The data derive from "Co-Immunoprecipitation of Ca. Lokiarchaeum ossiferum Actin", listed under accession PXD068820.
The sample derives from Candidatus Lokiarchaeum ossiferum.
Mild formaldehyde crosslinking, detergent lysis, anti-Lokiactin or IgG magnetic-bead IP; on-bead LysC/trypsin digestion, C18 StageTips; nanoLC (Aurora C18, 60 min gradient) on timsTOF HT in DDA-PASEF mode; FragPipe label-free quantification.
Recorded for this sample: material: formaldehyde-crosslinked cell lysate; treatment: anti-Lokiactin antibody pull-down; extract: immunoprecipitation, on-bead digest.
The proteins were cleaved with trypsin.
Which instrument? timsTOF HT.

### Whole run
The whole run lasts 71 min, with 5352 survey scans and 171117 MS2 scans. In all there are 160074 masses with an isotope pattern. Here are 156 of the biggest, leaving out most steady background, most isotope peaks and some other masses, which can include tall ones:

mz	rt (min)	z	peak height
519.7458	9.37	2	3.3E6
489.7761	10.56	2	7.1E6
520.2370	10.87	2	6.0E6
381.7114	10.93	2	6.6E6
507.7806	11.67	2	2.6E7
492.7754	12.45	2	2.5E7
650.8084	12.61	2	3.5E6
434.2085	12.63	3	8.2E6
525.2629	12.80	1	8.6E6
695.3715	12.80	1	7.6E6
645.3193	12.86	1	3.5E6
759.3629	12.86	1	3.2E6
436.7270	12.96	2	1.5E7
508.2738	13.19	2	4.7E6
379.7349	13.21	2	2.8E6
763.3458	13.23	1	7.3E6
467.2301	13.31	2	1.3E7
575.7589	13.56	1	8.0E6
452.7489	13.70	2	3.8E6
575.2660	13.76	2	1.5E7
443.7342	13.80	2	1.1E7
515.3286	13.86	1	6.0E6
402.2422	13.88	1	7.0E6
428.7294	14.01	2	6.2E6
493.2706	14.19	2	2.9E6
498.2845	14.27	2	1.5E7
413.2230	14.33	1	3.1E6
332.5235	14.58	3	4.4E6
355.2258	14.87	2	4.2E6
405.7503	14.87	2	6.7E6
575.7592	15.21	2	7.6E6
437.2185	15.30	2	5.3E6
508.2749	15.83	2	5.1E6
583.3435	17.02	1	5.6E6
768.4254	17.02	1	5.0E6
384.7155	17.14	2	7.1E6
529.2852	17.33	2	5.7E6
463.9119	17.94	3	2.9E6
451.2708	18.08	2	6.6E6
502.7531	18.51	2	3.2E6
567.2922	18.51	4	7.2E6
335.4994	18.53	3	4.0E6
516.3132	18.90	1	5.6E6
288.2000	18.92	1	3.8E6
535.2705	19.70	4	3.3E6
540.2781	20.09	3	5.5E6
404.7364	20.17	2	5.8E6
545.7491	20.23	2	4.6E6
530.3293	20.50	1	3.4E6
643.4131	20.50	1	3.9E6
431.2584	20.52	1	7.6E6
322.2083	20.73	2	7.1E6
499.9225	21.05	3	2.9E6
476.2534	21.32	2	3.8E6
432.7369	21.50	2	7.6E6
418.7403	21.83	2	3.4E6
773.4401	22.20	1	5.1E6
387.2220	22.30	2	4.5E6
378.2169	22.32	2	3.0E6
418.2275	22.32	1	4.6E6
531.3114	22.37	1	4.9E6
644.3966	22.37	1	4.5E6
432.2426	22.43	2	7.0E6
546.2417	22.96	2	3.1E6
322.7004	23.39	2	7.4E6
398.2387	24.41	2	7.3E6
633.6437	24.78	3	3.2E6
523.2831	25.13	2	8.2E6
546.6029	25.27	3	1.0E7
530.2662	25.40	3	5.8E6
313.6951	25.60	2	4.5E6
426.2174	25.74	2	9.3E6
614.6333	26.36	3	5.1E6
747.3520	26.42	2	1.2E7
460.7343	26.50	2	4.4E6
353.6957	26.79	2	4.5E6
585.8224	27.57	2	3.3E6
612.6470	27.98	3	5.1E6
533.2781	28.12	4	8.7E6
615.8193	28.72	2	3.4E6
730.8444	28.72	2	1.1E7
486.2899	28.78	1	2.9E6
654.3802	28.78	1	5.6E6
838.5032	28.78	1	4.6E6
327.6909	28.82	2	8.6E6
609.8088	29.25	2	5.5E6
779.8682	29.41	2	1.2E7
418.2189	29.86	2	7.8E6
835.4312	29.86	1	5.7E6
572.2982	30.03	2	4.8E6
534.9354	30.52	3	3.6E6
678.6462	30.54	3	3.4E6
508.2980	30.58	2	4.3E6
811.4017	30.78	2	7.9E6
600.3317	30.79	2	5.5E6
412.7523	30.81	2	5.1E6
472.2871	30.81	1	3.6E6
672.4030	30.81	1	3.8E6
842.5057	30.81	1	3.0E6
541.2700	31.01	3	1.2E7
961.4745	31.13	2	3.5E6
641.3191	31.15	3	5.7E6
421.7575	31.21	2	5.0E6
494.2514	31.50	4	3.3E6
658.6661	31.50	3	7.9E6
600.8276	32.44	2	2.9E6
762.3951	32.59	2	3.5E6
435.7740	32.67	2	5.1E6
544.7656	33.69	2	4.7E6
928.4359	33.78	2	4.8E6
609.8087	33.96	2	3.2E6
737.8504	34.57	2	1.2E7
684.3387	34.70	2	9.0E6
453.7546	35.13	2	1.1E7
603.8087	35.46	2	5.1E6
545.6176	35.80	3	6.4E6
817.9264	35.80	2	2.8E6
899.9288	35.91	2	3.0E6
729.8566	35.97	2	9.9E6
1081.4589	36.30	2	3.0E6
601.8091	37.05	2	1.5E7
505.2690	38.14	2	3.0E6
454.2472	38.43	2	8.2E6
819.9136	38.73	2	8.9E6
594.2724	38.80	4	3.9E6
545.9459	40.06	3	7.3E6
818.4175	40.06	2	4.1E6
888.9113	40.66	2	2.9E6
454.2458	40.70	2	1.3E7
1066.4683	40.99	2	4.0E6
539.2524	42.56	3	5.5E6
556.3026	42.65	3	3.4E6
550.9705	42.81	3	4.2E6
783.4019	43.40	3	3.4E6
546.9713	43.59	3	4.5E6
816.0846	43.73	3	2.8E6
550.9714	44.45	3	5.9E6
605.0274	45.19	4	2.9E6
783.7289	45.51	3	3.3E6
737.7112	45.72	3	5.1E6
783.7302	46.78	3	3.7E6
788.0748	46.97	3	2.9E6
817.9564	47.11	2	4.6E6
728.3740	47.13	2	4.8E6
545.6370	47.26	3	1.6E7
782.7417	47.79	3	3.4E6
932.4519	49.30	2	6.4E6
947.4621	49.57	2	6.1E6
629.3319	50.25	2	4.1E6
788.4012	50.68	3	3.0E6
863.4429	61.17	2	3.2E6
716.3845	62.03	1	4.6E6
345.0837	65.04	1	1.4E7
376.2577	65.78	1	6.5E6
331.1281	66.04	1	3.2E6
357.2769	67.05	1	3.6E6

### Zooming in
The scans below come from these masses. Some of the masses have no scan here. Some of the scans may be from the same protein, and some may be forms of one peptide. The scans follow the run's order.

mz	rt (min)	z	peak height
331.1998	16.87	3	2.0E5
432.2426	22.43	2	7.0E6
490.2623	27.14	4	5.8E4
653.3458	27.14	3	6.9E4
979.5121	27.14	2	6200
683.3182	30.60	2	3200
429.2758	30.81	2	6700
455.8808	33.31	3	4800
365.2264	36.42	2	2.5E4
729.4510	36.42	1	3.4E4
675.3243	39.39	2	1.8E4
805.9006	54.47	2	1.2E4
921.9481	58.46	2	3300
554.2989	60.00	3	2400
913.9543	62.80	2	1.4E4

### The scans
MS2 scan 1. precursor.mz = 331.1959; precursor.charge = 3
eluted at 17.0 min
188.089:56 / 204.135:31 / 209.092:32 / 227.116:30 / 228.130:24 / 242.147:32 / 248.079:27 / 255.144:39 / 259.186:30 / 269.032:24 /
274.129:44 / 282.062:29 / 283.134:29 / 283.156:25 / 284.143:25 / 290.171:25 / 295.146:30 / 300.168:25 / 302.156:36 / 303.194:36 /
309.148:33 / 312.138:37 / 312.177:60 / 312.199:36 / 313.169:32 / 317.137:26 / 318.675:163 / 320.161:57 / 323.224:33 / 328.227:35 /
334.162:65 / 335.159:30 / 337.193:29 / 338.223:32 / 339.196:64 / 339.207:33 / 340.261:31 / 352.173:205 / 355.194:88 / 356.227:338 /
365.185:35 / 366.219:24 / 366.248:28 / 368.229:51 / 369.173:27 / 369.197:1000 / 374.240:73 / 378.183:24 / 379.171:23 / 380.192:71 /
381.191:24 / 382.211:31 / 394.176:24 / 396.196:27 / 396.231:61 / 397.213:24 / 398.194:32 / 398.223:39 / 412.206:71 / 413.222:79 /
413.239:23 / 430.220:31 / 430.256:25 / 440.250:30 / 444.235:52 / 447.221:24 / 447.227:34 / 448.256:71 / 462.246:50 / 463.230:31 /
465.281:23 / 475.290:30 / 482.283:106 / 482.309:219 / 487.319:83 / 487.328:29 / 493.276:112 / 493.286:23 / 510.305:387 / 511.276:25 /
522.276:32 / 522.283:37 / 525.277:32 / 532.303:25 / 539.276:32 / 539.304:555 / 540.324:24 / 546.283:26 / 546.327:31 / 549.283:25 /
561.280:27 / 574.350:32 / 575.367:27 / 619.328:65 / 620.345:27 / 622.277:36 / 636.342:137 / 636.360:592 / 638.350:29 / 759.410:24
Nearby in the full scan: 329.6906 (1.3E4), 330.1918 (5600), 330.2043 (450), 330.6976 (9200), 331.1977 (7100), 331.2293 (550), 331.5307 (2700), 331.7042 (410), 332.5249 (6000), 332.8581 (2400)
Suggested sequence: KNIPGIGHR
Confidence: 95%
From: ATP citrate synthase (NEF87_000072, A0ABY6HJT3)
Marked peaks: 369.197 y3, 636.360 y6, 539.304 y5, 510.305 b5, 356.227 b3, 482.309 a5, 352.173 y3-17, 493.276 b5-17, 482.283 y4, 619.328 y6-17, 312.177 y2, 462.246 int(PGIGH), 303.194 b6-18^2, 312.199 b6^2, 339.207 b3-17, 338.223 b3-18, 522.276 y5-17, 382.211 int(NIPG), 295.146 y2-17

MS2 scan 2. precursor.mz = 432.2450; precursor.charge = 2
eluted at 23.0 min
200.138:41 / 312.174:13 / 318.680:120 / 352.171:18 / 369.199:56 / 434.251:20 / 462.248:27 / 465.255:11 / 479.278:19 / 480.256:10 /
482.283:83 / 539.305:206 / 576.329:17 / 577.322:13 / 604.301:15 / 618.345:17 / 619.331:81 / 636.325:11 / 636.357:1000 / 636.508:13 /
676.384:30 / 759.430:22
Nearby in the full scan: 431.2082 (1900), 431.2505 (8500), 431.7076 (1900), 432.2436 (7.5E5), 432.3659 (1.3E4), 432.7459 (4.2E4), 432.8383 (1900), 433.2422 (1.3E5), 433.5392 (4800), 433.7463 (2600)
Relative to scan 1, the neutral mass is about 128.09 Da lighter. Shared peaks include scan 1's y2, y3, y4, y5 and y6.
Suggested sequence: NIPGIGHR
Confidence: 99%
From: ATP citrate synthase (NEF87_000072, A0ABY6HJT3)
Marked peaks: 636.357 y6, 539.305 y5, 318.680 y6^2, 482.283 y4, 619.331 y6-17, 369.199 y3, 200.138 a2, 462.248 int(PGIGH), 352.171 y3-17, 312.174 y2, 465.255 y4-17

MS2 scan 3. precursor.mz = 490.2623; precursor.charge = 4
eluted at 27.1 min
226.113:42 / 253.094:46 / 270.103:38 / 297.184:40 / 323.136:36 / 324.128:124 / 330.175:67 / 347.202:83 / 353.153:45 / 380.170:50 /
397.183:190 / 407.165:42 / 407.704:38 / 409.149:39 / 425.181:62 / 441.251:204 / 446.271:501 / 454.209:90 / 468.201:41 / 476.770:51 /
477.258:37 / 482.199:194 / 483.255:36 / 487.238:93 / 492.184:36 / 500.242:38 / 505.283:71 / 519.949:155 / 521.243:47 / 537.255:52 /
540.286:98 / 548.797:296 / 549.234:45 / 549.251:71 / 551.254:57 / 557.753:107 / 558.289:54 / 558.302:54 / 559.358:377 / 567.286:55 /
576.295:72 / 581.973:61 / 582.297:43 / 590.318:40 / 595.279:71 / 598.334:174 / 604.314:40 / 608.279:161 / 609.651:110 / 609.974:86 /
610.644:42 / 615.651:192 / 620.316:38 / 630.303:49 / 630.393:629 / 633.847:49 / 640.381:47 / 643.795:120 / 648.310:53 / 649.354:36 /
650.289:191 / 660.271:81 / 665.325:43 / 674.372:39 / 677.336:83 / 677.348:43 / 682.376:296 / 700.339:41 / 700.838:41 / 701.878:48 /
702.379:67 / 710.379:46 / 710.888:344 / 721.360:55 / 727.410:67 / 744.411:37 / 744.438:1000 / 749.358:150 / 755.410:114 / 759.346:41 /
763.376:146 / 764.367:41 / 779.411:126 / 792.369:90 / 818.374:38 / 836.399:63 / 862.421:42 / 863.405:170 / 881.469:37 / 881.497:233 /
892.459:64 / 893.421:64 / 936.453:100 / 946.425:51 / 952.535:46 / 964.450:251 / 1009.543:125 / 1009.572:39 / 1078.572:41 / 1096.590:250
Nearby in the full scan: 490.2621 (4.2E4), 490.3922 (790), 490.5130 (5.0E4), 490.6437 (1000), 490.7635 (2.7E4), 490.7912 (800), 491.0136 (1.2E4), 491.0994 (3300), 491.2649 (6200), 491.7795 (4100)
Suggested sequence: LTADHGPAVSGAHNAIVTAR
Confidence: 99%
From: ATP citrate synthase (NEF87_000072, A0ABY6HJT3)
Marked peaks: 744.438 y7, 630.393 y6, 446.271 y4, 559.358 y5, 710.888 y15^2, 548.797 y11^2, 682.376 y14^2, 1096.590 y11, 881.497 y8, 441.251 y8^2, 615.651 y19^3, 598.334 y12^2, 519.949 y16^3, 763.376 b8, 779.411 y16^2, 1009.543 y10, 324.128 int(ADH), 540.286 y11-17^2, 347.202 y3, 595.279 b6, 505.283 y10^2, 702.379 y15-17^2, 727.410 y7-17, 330.175 y3-17, 892.459 b19^2, 425.181 int(TADH), 581.973 y18^3, 567.286 a6, 558.289 y17^3, 476.770 y9^2, 380.170 int(GAHN), 633.847 y13^2, 701.878 y15-18^2, 952.535 y9, 253.094 int(DH), 407.165 int(DHGP), 700.838 b15^2 13C, 700.339 b15^2, 1078.572 y11-18, 483.255 int(PAVSGA)

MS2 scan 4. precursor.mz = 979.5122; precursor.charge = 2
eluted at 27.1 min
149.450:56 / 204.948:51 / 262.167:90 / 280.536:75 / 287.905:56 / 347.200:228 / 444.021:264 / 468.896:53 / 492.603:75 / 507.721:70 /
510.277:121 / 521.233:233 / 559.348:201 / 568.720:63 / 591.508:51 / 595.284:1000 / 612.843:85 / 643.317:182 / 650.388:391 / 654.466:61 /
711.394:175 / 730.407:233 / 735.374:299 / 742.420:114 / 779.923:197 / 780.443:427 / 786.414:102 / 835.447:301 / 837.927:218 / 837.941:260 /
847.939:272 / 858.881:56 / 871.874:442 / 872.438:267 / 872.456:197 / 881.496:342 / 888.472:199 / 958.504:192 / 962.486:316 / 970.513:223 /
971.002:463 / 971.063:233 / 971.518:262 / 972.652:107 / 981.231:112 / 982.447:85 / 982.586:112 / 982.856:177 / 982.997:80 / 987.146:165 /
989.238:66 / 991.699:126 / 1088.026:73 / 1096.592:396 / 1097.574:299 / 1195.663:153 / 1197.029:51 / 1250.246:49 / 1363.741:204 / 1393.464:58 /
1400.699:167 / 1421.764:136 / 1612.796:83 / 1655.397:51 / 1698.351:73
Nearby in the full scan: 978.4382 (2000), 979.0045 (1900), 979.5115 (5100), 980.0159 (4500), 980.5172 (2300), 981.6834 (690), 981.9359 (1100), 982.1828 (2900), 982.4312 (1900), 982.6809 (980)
Same neutral mass as scan 3, in a different charge state and at about the same time. Recurring here: scan 3's b6, y3, y5, y8 and y11.
Suggested sequence: LTADHGPAVSGAHNAIVTAR
Confidence: 90%
From: ATP citrate synthase (NEF87_000072, A0ABY6HJT3)
Marked peaks: 595.284 b6, 971.002 precursor-17^2, 1096.592 y11, 881.496 y8, 847.939 b18-18^2, 347.200 y3, 970.513 precursor-18^2, 1363.741 y14, 559.348 y5, 872.456 y18^2, 1195.663 y12

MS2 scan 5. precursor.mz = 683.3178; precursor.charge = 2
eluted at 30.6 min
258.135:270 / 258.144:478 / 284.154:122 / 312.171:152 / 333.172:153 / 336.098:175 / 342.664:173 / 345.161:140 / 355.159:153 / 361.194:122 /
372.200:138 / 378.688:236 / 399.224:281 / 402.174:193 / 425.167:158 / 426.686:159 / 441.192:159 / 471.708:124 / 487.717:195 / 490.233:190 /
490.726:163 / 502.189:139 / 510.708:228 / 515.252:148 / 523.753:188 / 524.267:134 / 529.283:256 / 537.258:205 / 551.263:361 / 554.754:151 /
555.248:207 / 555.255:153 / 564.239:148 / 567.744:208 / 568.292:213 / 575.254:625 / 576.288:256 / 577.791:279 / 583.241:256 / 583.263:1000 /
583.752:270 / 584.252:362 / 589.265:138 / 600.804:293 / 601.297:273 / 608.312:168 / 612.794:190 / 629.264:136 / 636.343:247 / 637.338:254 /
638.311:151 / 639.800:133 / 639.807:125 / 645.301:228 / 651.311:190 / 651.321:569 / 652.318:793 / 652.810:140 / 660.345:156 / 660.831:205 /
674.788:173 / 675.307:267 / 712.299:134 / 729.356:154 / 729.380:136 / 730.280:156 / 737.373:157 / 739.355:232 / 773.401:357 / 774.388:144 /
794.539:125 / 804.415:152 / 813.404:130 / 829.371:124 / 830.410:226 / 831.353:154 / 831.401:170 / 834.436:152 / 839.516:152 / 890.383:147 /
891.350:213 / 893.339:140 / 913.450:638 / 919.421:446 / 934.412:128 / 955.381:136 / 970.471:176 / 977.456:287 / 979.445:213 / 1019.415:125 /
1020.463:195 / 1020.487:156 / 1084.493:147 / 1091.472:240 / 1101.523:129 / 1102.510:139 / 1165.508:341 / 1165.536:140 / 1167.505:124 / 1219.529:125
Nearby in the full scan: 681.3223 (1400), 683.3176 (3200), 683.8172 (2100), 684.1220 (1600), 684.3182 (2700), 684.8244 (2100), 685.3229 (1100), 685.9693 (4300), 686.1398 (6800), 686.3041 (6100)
Suggested sequence: SIGMM(+15.99)GHVFDQK
Confidence: 98%
From: ATP citrate synthase (NEF87_000072, A0ABY6HJT3)
Marked peaks: 583.263 y10^2, 913.450 y8-64, 651.321 precursor-64^2, 258.144 b3, 551.263 y10-64^2, 773.401 y6, 1165.508 y10, 977.456 y8, 636.343 y5, 1091.472 b10, 378.688 y6-17^2, 830.410 y7, 537.258 y4, 490.233 int(VFDQ), 441.192 int(M(+15.99)GHV), 555.255 y9^2 13C, 554.754 y9^2, 712.299 b7-18, 639.800 y11^2, 813.404 y7-17, 1101.523 y10-64, 1219.529 b11, 829.371 b8

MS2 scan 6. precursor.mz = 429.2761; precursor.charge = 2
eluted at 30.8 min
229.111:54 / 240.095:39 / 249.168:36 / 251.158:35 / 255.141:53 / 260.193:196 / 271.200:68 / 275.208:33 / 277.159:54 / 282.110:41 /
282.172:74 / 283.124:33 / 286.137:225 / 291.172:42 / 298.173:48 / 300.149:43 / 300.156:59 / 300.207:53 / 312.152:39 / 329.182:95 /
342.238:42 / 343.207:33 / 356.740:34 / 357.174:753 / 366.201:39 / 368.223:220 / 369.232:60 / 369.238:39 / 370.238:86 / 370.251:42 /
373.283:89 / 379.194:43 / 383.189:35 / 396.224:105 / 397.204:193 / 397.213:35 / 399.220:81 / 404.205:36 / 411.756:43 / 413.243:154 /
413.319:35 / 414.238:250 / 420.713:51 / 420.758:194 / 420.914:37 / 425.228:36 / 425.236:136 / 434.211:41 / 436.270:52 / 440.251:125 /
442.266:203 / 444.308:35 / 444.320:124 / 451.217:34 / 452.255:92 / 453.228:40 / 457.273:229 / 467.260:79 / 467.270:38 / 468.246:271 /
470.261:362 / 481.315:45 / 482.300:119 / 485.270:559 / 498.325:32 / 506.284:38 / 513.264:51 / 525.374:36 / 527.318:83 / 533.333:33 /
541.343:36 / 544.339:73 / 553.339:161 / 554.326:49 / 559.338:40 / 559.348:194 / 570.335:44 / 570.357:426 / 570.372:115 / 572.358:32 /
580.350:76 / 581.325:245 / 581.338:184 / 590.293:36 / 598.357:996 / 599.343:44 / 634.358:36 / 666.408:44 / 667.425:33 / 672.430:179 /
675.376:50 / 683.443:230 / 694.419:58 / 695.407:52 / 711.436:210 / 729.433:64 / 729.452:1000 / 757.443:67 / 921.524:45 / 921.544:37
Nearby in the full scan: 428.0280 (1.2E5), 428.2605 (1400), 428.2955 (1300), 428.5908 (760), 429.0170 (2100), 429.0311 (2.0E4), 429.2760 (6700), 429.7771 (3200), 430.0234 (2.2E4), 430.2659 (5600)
Suggested sequence: KGLDAIIK
Confidence: 99%
From: ATP citrate synthase (NEF87_000072, A0ABY6HJT3)
Marked peaks: 729.452 y7, 598.357 b6, 485.270 b5, 468.246 b5-17, 414.238 b4, 581.325 b6-17, 683.443 a7, 711.436 b7, 260.193 y2, 420.758 precursor-17^2, 559.348 y5, 397.204 b4-17, 672.430 y6, 413.243 int(LDAI), 444.320 y4, 396.224 b4-18, 373.283 y3, 467.260 b5-18, 580.350 b6-18, 300.156 int(LDA), 694.419 b7-17, 291.172 b6-17^2, 541.343 y5-18

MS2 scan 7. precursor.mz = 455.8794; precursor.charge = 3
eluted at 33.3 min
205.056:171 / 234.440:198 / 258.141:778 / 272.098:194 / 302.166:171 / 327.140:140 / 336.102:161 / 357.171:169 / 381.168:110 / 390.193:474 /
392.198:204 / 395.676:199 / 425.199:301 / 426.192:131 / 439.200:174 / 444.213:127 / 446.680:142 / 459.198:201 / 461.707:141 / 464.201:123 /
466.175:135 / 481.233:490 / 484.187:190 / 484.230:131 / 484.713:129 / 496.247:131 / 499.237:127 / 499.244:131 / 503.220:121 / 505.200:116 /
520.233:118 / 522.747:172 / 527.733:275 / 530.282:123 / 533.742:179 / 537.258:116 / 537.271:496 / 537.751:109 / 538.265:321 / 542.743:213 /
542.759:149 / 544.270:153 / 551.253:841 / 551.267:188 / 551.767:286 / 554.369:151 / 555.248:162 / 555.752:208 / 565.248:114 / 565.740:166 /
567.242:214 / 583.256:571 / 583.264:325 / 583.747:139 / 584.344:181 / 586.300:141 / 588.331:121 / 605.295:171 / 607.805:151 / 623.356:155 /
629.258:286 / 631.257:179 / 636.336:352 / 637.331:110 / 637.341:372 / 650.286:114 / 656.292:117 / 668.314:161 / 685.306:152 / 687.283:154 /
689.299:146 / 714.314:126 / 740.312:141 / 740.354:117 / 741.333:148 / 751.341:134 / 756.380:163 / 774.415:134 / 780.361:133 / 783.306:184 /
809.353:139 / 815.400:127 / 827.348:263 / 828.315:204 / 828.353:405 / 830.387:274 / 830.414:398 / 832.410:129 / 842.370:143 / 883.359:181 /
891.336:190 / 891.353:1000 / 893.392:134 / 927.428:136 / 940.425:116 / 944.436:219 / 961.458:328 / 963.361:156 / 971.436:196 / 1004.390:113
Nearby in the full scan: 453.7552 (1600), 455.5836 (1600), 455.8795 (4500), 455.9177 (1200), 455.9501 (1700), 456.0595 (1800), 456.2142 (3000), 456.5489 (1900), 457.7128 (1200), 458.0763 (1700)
Same neutral mass as scan 5, at another charge, but 3 min later. A modification may sit on another residue here, which would move the fragments between the two sites. Recurring here: scan 5's b3, y4, y5, y7 and y10^2.
Suggested sequence: SIGM(+15.99)MGHVFDQK
Confidence: 98%
From: ATP citrate synthase (NEF87_000072, A0ABY6HJT3)
Marked peaks: 258.141 b3, 537.271 y4, 481.233 y8^2, 390.193 y3, 830.414 y7, 636.336 y5, 961.458 y8, 583.264 y10^2, 944.436 y8-17, 756.380 y6-17, 520.233 y4-17

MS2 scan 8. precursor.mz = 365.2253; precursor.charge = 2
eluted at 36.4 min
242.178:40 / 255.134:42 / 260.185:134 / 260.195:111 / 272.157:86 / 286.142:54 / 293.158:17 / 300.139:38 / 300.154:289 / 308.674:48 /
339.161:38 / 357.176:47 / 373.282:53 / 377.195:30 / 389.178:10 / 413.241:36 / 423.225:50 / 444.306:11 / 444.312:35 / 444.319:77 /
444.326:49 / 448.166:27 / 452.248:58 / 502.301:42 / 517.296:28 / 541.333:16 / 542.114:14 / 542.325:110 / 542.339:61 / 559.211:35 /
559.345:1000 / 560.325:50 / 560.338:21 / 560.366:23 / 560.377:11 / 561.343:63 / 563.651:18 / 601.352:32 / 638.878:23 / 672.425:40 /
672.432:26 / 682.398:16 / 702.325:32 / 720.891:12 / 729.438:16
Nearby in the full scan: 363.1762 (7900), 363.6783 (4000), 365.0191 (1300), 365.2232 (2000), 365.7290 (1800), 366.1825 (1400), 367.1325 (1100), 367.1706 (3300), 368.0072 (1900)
Relative to scan 6, this peptide measures about 128.10 Da lighter. Recurring here: scan 6's y2, y3, y4, y5 and y6. Moved by the same mass: scan 6's b4 to 286.142 (b3 here), b5 to 357.176 (b4 here).
Suggested sequence: GLDAIIK
Confidence: 98%
From: ATP citrate synthase (NEF87_000072, A0ABY6HJT3)
Marked peaks: 559.345 y5, 300.154 int(LDA), 260.195 y2, 542.325 y5-17, 444.319 y4, 452.248 b5-18, 286.142 b3, 373.282 y3, 357.176 b4, 339.161 b4-18, 413.241 int(LDAI), 672.432 y6, 541.333 y5-18

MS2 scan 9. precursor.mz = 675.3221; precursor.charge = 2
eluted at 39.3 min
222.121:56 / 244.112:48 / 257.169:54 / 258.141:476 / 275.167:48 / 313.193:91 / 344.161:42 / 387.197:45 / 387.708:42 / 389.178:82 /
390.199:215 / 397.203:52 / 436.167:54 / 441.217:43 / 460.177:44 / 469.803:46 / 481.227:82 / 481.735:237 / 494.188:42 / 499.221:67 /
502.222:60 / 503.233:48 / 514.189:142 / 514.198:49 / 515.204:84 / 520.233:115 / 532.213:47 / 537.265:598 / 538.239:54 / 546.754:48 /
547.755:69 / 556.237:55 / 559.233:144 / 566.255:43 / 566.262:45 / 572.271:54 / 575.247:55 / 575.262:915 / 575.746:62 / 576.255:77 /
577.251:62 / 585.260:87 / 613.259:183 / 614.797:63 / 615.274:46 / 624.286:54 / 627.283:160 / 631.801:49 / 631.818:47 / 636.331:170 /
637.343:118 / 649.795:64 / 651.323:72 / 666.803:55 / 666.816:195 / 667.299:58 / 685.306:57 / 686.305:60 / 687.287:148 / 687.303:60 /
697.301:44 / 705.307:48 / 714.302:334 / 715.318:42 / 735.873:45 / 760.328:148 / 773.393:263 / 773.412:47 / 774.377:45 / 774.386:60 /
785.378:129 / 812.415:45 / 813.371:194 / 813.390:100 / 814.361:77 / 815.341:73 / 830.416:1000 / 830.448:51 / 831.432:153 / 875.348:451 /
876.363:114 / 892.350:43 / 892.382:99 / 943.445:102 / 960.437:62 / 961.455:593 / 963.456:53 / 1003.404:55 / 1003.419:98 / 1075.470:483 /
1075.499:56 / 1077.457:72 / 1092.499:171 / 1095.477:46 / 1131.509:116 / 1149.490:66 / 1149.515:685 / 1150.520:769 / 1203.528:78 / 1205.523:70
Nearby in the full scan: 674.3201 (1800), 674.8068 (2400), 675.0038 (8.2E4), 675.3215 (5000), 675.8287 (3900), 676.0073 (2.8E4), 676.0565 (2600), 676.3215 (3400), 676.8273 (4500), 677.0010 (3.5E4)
Compared with scan 7, the neutral mass is about 15.99 Da lighter. Recurring here: scan 7's b3, y3, y4, y5, y7, y8 and y8^2. Shifted by that mass, divided by the ion's charge: scan 7's y10^2 to 575.262.
Suggested sequence: SIGMMGHVFDQK
Confidence: 99%
From: ATP citrate synthase (NEF87_000072, A0ABY6HJT3)
Marked peaks: 830.416 y7, 575.262 y10^2, 1150.520 y10 13C, 1149.515 y10, 537.265 y4, 961.455 y8, 1075.470 b10, 258.141 b3, 714.302 b7, 773.393 y6, 390.199 y3, 813.371 b8, 1092.499 y9, 636.331 y5, 559.233 b6-18, 785.378 a8, 1131.509 y10-18, 520.233 b5, 943.445 y8-18, 813.390 y7-17, 389.178 b4, 481.227 y8^2, 1203.528 b11, 577.251 b6, 960.437 b9, 502.222 b5-18, 686.305 a7, 667.299 precursor-17^2 13C, 666.803 precursor-17^2, 538.239 b10^2, 631.801 y11^2, 546.754 y9^2, 275.167 y2, 812.415 y7-18, 387.197 y6^2, 566.255 y10-18^2

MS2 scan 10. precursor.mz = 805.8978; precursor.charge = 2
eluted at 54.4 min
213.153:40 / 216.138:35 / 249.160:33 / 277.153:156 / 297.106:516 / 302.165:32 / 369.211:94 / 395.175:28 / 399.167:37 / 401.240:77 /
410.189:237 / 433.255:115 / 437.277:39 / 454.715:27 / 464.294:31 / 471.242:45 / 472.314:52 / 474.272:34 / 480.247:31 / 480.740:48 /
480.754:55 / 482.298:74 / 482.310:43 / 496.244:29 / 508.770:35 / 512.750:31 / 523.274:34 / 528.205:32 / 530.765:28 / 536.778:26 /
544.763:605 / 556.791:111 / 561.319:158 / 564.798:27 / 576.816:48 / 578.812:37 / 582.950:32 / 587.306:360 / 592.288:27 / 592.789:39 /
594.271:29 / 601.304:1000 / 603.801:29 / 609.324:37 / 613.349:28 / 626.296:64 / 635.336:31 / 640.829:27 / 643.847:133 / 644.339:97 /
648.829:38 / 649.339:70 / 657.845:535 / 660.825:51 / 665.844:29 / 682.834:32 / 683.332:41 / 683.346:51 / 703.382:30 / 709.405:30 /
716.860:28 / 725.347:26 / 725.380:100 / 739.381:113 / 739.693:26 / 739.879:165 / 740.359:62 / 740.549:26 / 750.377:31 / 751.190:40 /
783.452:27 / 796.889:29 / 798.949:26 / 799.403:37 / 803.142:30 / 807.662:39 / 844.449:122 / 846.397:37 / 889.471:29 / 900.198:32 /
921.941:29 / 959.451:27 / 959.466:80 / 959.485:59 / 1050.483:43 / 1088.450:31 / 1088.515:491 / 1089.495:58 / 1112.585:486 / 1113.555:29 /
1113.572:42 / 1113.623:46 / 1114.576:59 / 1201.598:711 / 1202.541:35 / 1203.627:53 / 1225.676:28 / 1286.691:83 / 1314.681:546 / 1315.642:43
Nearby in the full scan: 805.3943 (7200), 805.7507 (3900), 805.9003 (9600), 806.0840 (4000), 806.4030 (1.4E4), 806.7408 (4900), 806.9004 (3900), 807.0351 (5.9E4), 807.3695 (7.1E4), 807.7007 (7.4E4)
Suggested sequence: LYRQPWDEILYD
Confidence: 99%
From: ATP citrate synthase (NEF87_000072, A0ABY6HJT3)
Marked peaks: 601.304 b9^2, 1201.598 b9, 544.763 b8^2, 1314.681 b10, 657.845 b10^2, 297.106 y2, 1088.515 b8, 410.189 y3, 739.879 b11^2 13C, 561.319 b4, 277.153 b2, 844.449 b6, 433.255 b3, 739.381 b11^2, 1286.691 a10, 959.466 b7, 649.339 b10-17^2, 740.359 y11-18^2, 471.242 b7-18^2, 1050.483 y8, 592.789 b9-17^2, 648.829 b10-18^2, 399.167 int(PWD), 523.274 y4, 249.160 a2, 528.205 int(PWDE), 480.247 b7^2, 796.889 precursor-18^2, 592.288 b9-18^2

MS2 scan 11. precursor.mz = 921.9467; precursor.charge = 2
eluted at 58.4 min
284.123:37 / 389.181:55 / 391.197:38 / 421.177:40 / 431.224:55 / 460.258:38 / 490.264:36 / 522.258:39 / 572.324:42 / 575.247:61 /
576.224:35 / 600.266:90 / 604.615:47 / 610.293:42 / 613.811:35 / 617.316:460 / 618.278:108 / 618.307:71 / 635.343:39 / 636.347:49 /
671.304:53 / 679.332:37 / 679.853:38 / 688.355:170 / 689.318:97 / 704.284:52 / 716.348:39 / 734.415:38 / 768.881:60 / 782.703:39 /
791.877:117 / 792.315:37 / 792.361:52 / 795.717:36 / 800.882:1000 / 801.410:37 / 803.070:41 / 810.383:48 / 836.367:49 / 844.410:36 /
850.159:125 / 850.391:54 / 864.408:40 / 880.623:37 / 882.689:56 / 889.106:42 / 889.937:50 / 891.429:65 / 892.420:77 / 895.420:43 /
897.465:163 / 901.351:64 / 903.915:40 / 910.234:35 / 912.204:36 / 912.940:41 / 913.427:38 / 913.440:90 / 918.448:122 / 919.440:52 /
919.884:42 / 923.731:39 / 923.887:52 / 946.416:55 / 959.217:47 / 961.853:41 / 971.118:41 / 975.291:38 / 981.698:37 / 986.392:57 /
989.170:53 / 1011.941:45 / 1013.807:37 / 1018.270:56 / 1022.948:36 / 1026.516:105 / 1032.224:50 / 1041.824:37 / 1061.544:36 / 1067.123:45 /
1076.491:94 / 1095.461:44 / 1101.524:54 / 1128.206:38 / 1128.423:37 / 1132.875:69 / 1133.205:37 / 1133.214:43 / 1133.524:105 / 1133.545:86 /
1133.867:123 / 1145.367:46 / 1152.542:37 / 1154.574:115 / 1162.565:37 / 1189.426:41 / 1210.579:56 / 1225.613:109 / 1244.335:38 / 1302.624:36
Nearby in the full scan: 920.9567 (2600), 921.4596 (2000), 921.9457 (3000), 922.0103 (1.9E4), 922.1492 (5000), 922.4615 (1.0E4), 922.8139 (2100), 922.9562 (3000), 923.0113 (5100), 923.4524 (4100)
Suggested sequence: ELPDYAQEYVEM(+15.99)VIK
Confidence: 99%
From: ATP citrate synthase (NEF87_000072, A0ABY6HJT3)
Marked peaks: 800.882 y13^2, 897.465 y7, 791.877 y13-18^2, 1154.574 y9, 1225.613 y10, 618.278 b5, 1026.516 y8, 689.318 b6, 600.266 b5-18, 575.247 int(PDYAQ), 768.881 y13-64^2, 946.416 b8, 671.304 b6-18, 792.361 y13-17^2, 704.284 int(PDYAQE), 912.940 precursor-18^2, 635.343 y5, 734.415 y6, 913.427 precursor-17^2

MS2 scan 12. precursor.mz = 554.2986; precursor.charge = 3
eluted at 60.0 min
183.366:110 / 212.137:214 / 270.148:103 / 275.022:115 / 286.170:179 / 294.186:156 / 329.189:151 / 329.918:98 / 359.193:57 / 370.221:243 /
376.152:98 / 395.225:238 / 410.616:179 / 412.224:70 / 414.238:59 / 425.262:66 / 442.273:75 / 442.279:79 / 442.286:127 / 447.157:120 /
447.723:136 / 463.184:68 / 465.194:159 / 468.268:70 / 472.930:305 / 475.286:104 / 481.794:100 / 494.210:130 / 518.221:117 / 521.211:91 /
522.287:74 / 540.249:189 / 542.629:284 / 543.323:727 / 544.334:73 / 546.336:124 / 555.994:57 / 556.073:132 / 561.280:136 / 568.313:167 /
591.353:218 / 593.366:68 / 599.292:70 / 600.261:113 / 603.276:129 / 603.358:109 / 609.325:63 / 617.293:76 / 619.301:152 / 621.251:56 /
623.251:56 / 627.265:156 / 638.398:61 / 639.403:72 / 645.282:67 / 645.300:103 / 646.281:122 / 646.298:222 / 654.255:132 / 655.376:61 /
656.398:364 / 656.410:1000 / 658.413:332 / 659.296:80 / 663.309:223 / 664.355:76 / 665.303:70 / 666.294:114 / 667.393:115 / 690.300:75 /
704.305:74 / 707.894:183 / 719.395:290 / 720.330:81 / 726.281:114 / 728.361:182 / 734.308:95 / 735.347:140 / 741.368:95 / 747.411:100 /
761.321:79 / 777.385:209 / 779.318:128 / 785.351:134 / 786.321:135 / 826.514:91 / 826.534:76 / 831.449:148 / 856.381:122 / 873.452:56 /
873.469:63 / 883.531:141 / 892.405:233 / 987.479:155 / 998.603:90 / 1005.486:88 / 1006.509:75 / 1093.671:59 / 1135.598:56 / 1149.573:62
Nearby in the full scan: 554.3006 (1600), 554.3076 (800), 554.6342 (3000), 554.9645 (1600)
Suggested sequence: DLM(+15.99)SSLATGILTIGPR
Confidence: 99%
From: ATP citrate synthase (NEF87_000072, A0ABY6HJT3)
Marked peaks: 656.410 y6, 543.323 y5, 892.405 b9, 663.309 b6, 591.353 y12-17^2, 707.894 y14-18^2, 987.479 b10-18, 329.189 y3, 645.300 b6-18, 376.152 b3, 826.514 y8, 998.603 y10, 1005.486 b10, 442.279 y4, 463.184 b4, 638.398 y6-18, 1093.671 y11-18, 359.193 int(SSLA)

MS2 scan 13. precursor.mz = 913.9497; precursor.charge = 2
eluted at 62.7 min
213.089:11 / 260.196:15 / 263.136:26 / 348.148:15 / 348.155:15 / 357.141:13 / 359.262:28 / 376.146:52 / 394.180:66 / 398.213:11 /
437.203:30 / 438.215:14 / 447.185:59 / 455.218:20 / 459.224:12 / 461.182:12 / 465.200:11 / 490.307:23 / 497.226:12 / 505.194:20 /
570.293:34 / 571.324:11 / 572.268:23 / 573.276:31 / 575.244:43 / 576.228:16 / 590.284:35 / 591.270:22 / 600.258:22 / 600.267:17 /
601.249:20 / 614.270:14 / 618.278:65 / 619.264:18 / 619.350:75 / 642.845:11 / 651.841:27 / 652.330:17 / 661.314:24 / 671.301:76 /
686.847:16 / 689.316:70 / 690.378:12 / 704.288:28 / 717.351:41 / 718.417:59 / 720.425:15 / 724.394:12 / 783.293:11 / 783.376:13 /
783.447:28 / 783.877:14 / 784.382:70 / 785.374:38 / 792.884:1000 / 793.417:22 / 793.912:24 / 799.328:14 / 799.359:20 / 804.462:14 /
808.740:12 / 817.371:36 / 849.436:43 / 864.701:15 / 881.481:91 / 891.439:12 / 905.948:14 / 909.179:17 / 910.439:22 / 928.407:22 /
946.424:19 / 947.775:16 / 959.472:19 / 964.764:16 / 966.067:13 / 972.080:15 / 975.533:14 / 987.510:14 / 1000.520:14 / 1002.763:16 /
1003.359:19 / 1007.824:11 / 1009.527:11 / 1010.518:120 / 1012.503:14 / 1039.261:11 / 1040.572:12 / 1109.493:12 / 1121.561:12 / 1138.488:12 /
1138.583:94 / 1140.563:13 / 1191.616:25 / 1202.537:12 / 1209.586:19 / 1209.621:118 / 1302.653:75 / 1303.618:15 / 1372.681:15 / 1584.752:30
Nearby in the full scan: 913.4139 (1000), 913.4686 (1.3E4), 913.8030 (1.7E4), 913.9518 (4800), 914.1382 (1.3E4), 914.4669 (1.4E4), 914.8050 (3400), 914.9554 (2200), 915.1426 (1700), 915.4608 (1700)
Against scan 11, the neutral mass is about 15.99 Da lighter. Shared peaks include that scan's b5, b6 and b8. Moved by the same mass: that scan's y5 to 619.350, y6 to 718.417, y7 to 881.481, y8 to 1010.518, y9 to 1138.583.
Suggested sequence: ELPDYAQEYVEMVIK
Confidence: 99%
From: ATP citrate synthase (NEF87_000072, A0ABY6HJT3)
Marked peaks: 792.884 y13^2, 1010.518 y8, 1209.621 y10, 1138.583 y9, 881.481 y7, 671.301 b6-18, 619.350 y5, 784.382 y13-17^2, 689.316 b6, 618.278 b5, 447.185 int(PDYA), 718.417 y6, 849.436 y14^2, 575.244 int(PDYAQ), 817.371 b7, 590.284 a5, 1584.752 y13, 437.203 b4-18, 359.262 y3, 704.288 int(PDYAQE), 1191.616 y10-18, 490.307 y4, 928.407 b8-18, 455.218 b4, 799.359 b7-18, 946.424 b8, 600.267 b5-18, 686.847 y11^2, 260.196 y2, 1372.681 y11, 783.877 y13-18^2, 1121.561 y9-17, 1109.493 b9, 213.089 int(PD)

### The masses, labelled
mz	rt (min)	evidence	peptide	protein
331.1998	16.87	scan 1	KNIPGIGHR	ATP citrate synthase (A0ABY6HJT3)
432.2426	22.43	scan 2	NIPGIGHR	ATP citrate synthase (A0ABY6HJT3)
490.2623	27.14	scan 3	LTADHGPAVSGAHNAIVTAR	ATP citrate synthase (A0ABY6HJT3)
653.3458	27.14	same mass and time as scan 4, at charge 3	LTADHGPAVSGAHNAIVTAR	ATP citrate synthase (A0ABY6HJT3)
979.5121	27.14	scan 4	LTADHGPAVSGAHNAIVTAR	ATP citrate synthase (A0ABY6HJT3)
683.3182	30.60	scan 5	SIGMM(+15.99)GHVFDQK	ATP citrate synthase (A0ABY6HJT3)
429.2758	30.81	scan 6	KGLDAIIK	ATP citrate synthase (A0ABY6HJT3)
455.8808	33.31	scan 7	SIGM(+15.99)MGHVFDQK	ATP citrate synthase (A0ABY6HJT3)
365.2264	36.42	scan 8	GLDAIIK	ATP citrate synthase (A0ABY6HJT3)
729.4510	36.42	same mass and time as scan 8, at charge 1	GLDAIIK	ATP citrate synthase (A0ABY6HJT3)
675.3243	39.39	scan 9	SIGMMGHVFDQK	ATP citrate synthase (A0ABY6HJT3)
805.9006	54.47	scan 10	LYRQPWDEILYD	ATP citrate synthase (A0ABY6HJT3)
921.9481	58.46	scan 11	ELPDYAQEYVEM(+15.99)VIK	ATP citrate synthase (A0ABY6HJT3)
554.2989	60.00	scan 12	DLM(+15.99)SSLATGILTIGPR	ATP citrate synthase (A0ABY6HJT3)
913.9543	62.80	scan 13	ELPDYAQEYVEMVIK	ATP citrate synthase (A0ABY6HJT3)

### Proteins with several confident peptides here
- Scans 1, 2, 3, 4, 5, 6, 7, 8, 9, 10, 11, 12 and 13: 9 peptides of ATP citrate synthase (NEF87_000072, A0ABY6HJT3). These scans cover residues 373-380, 397-431, 435-450, 485-493, 582-593 and 599-610 of its 610 residues.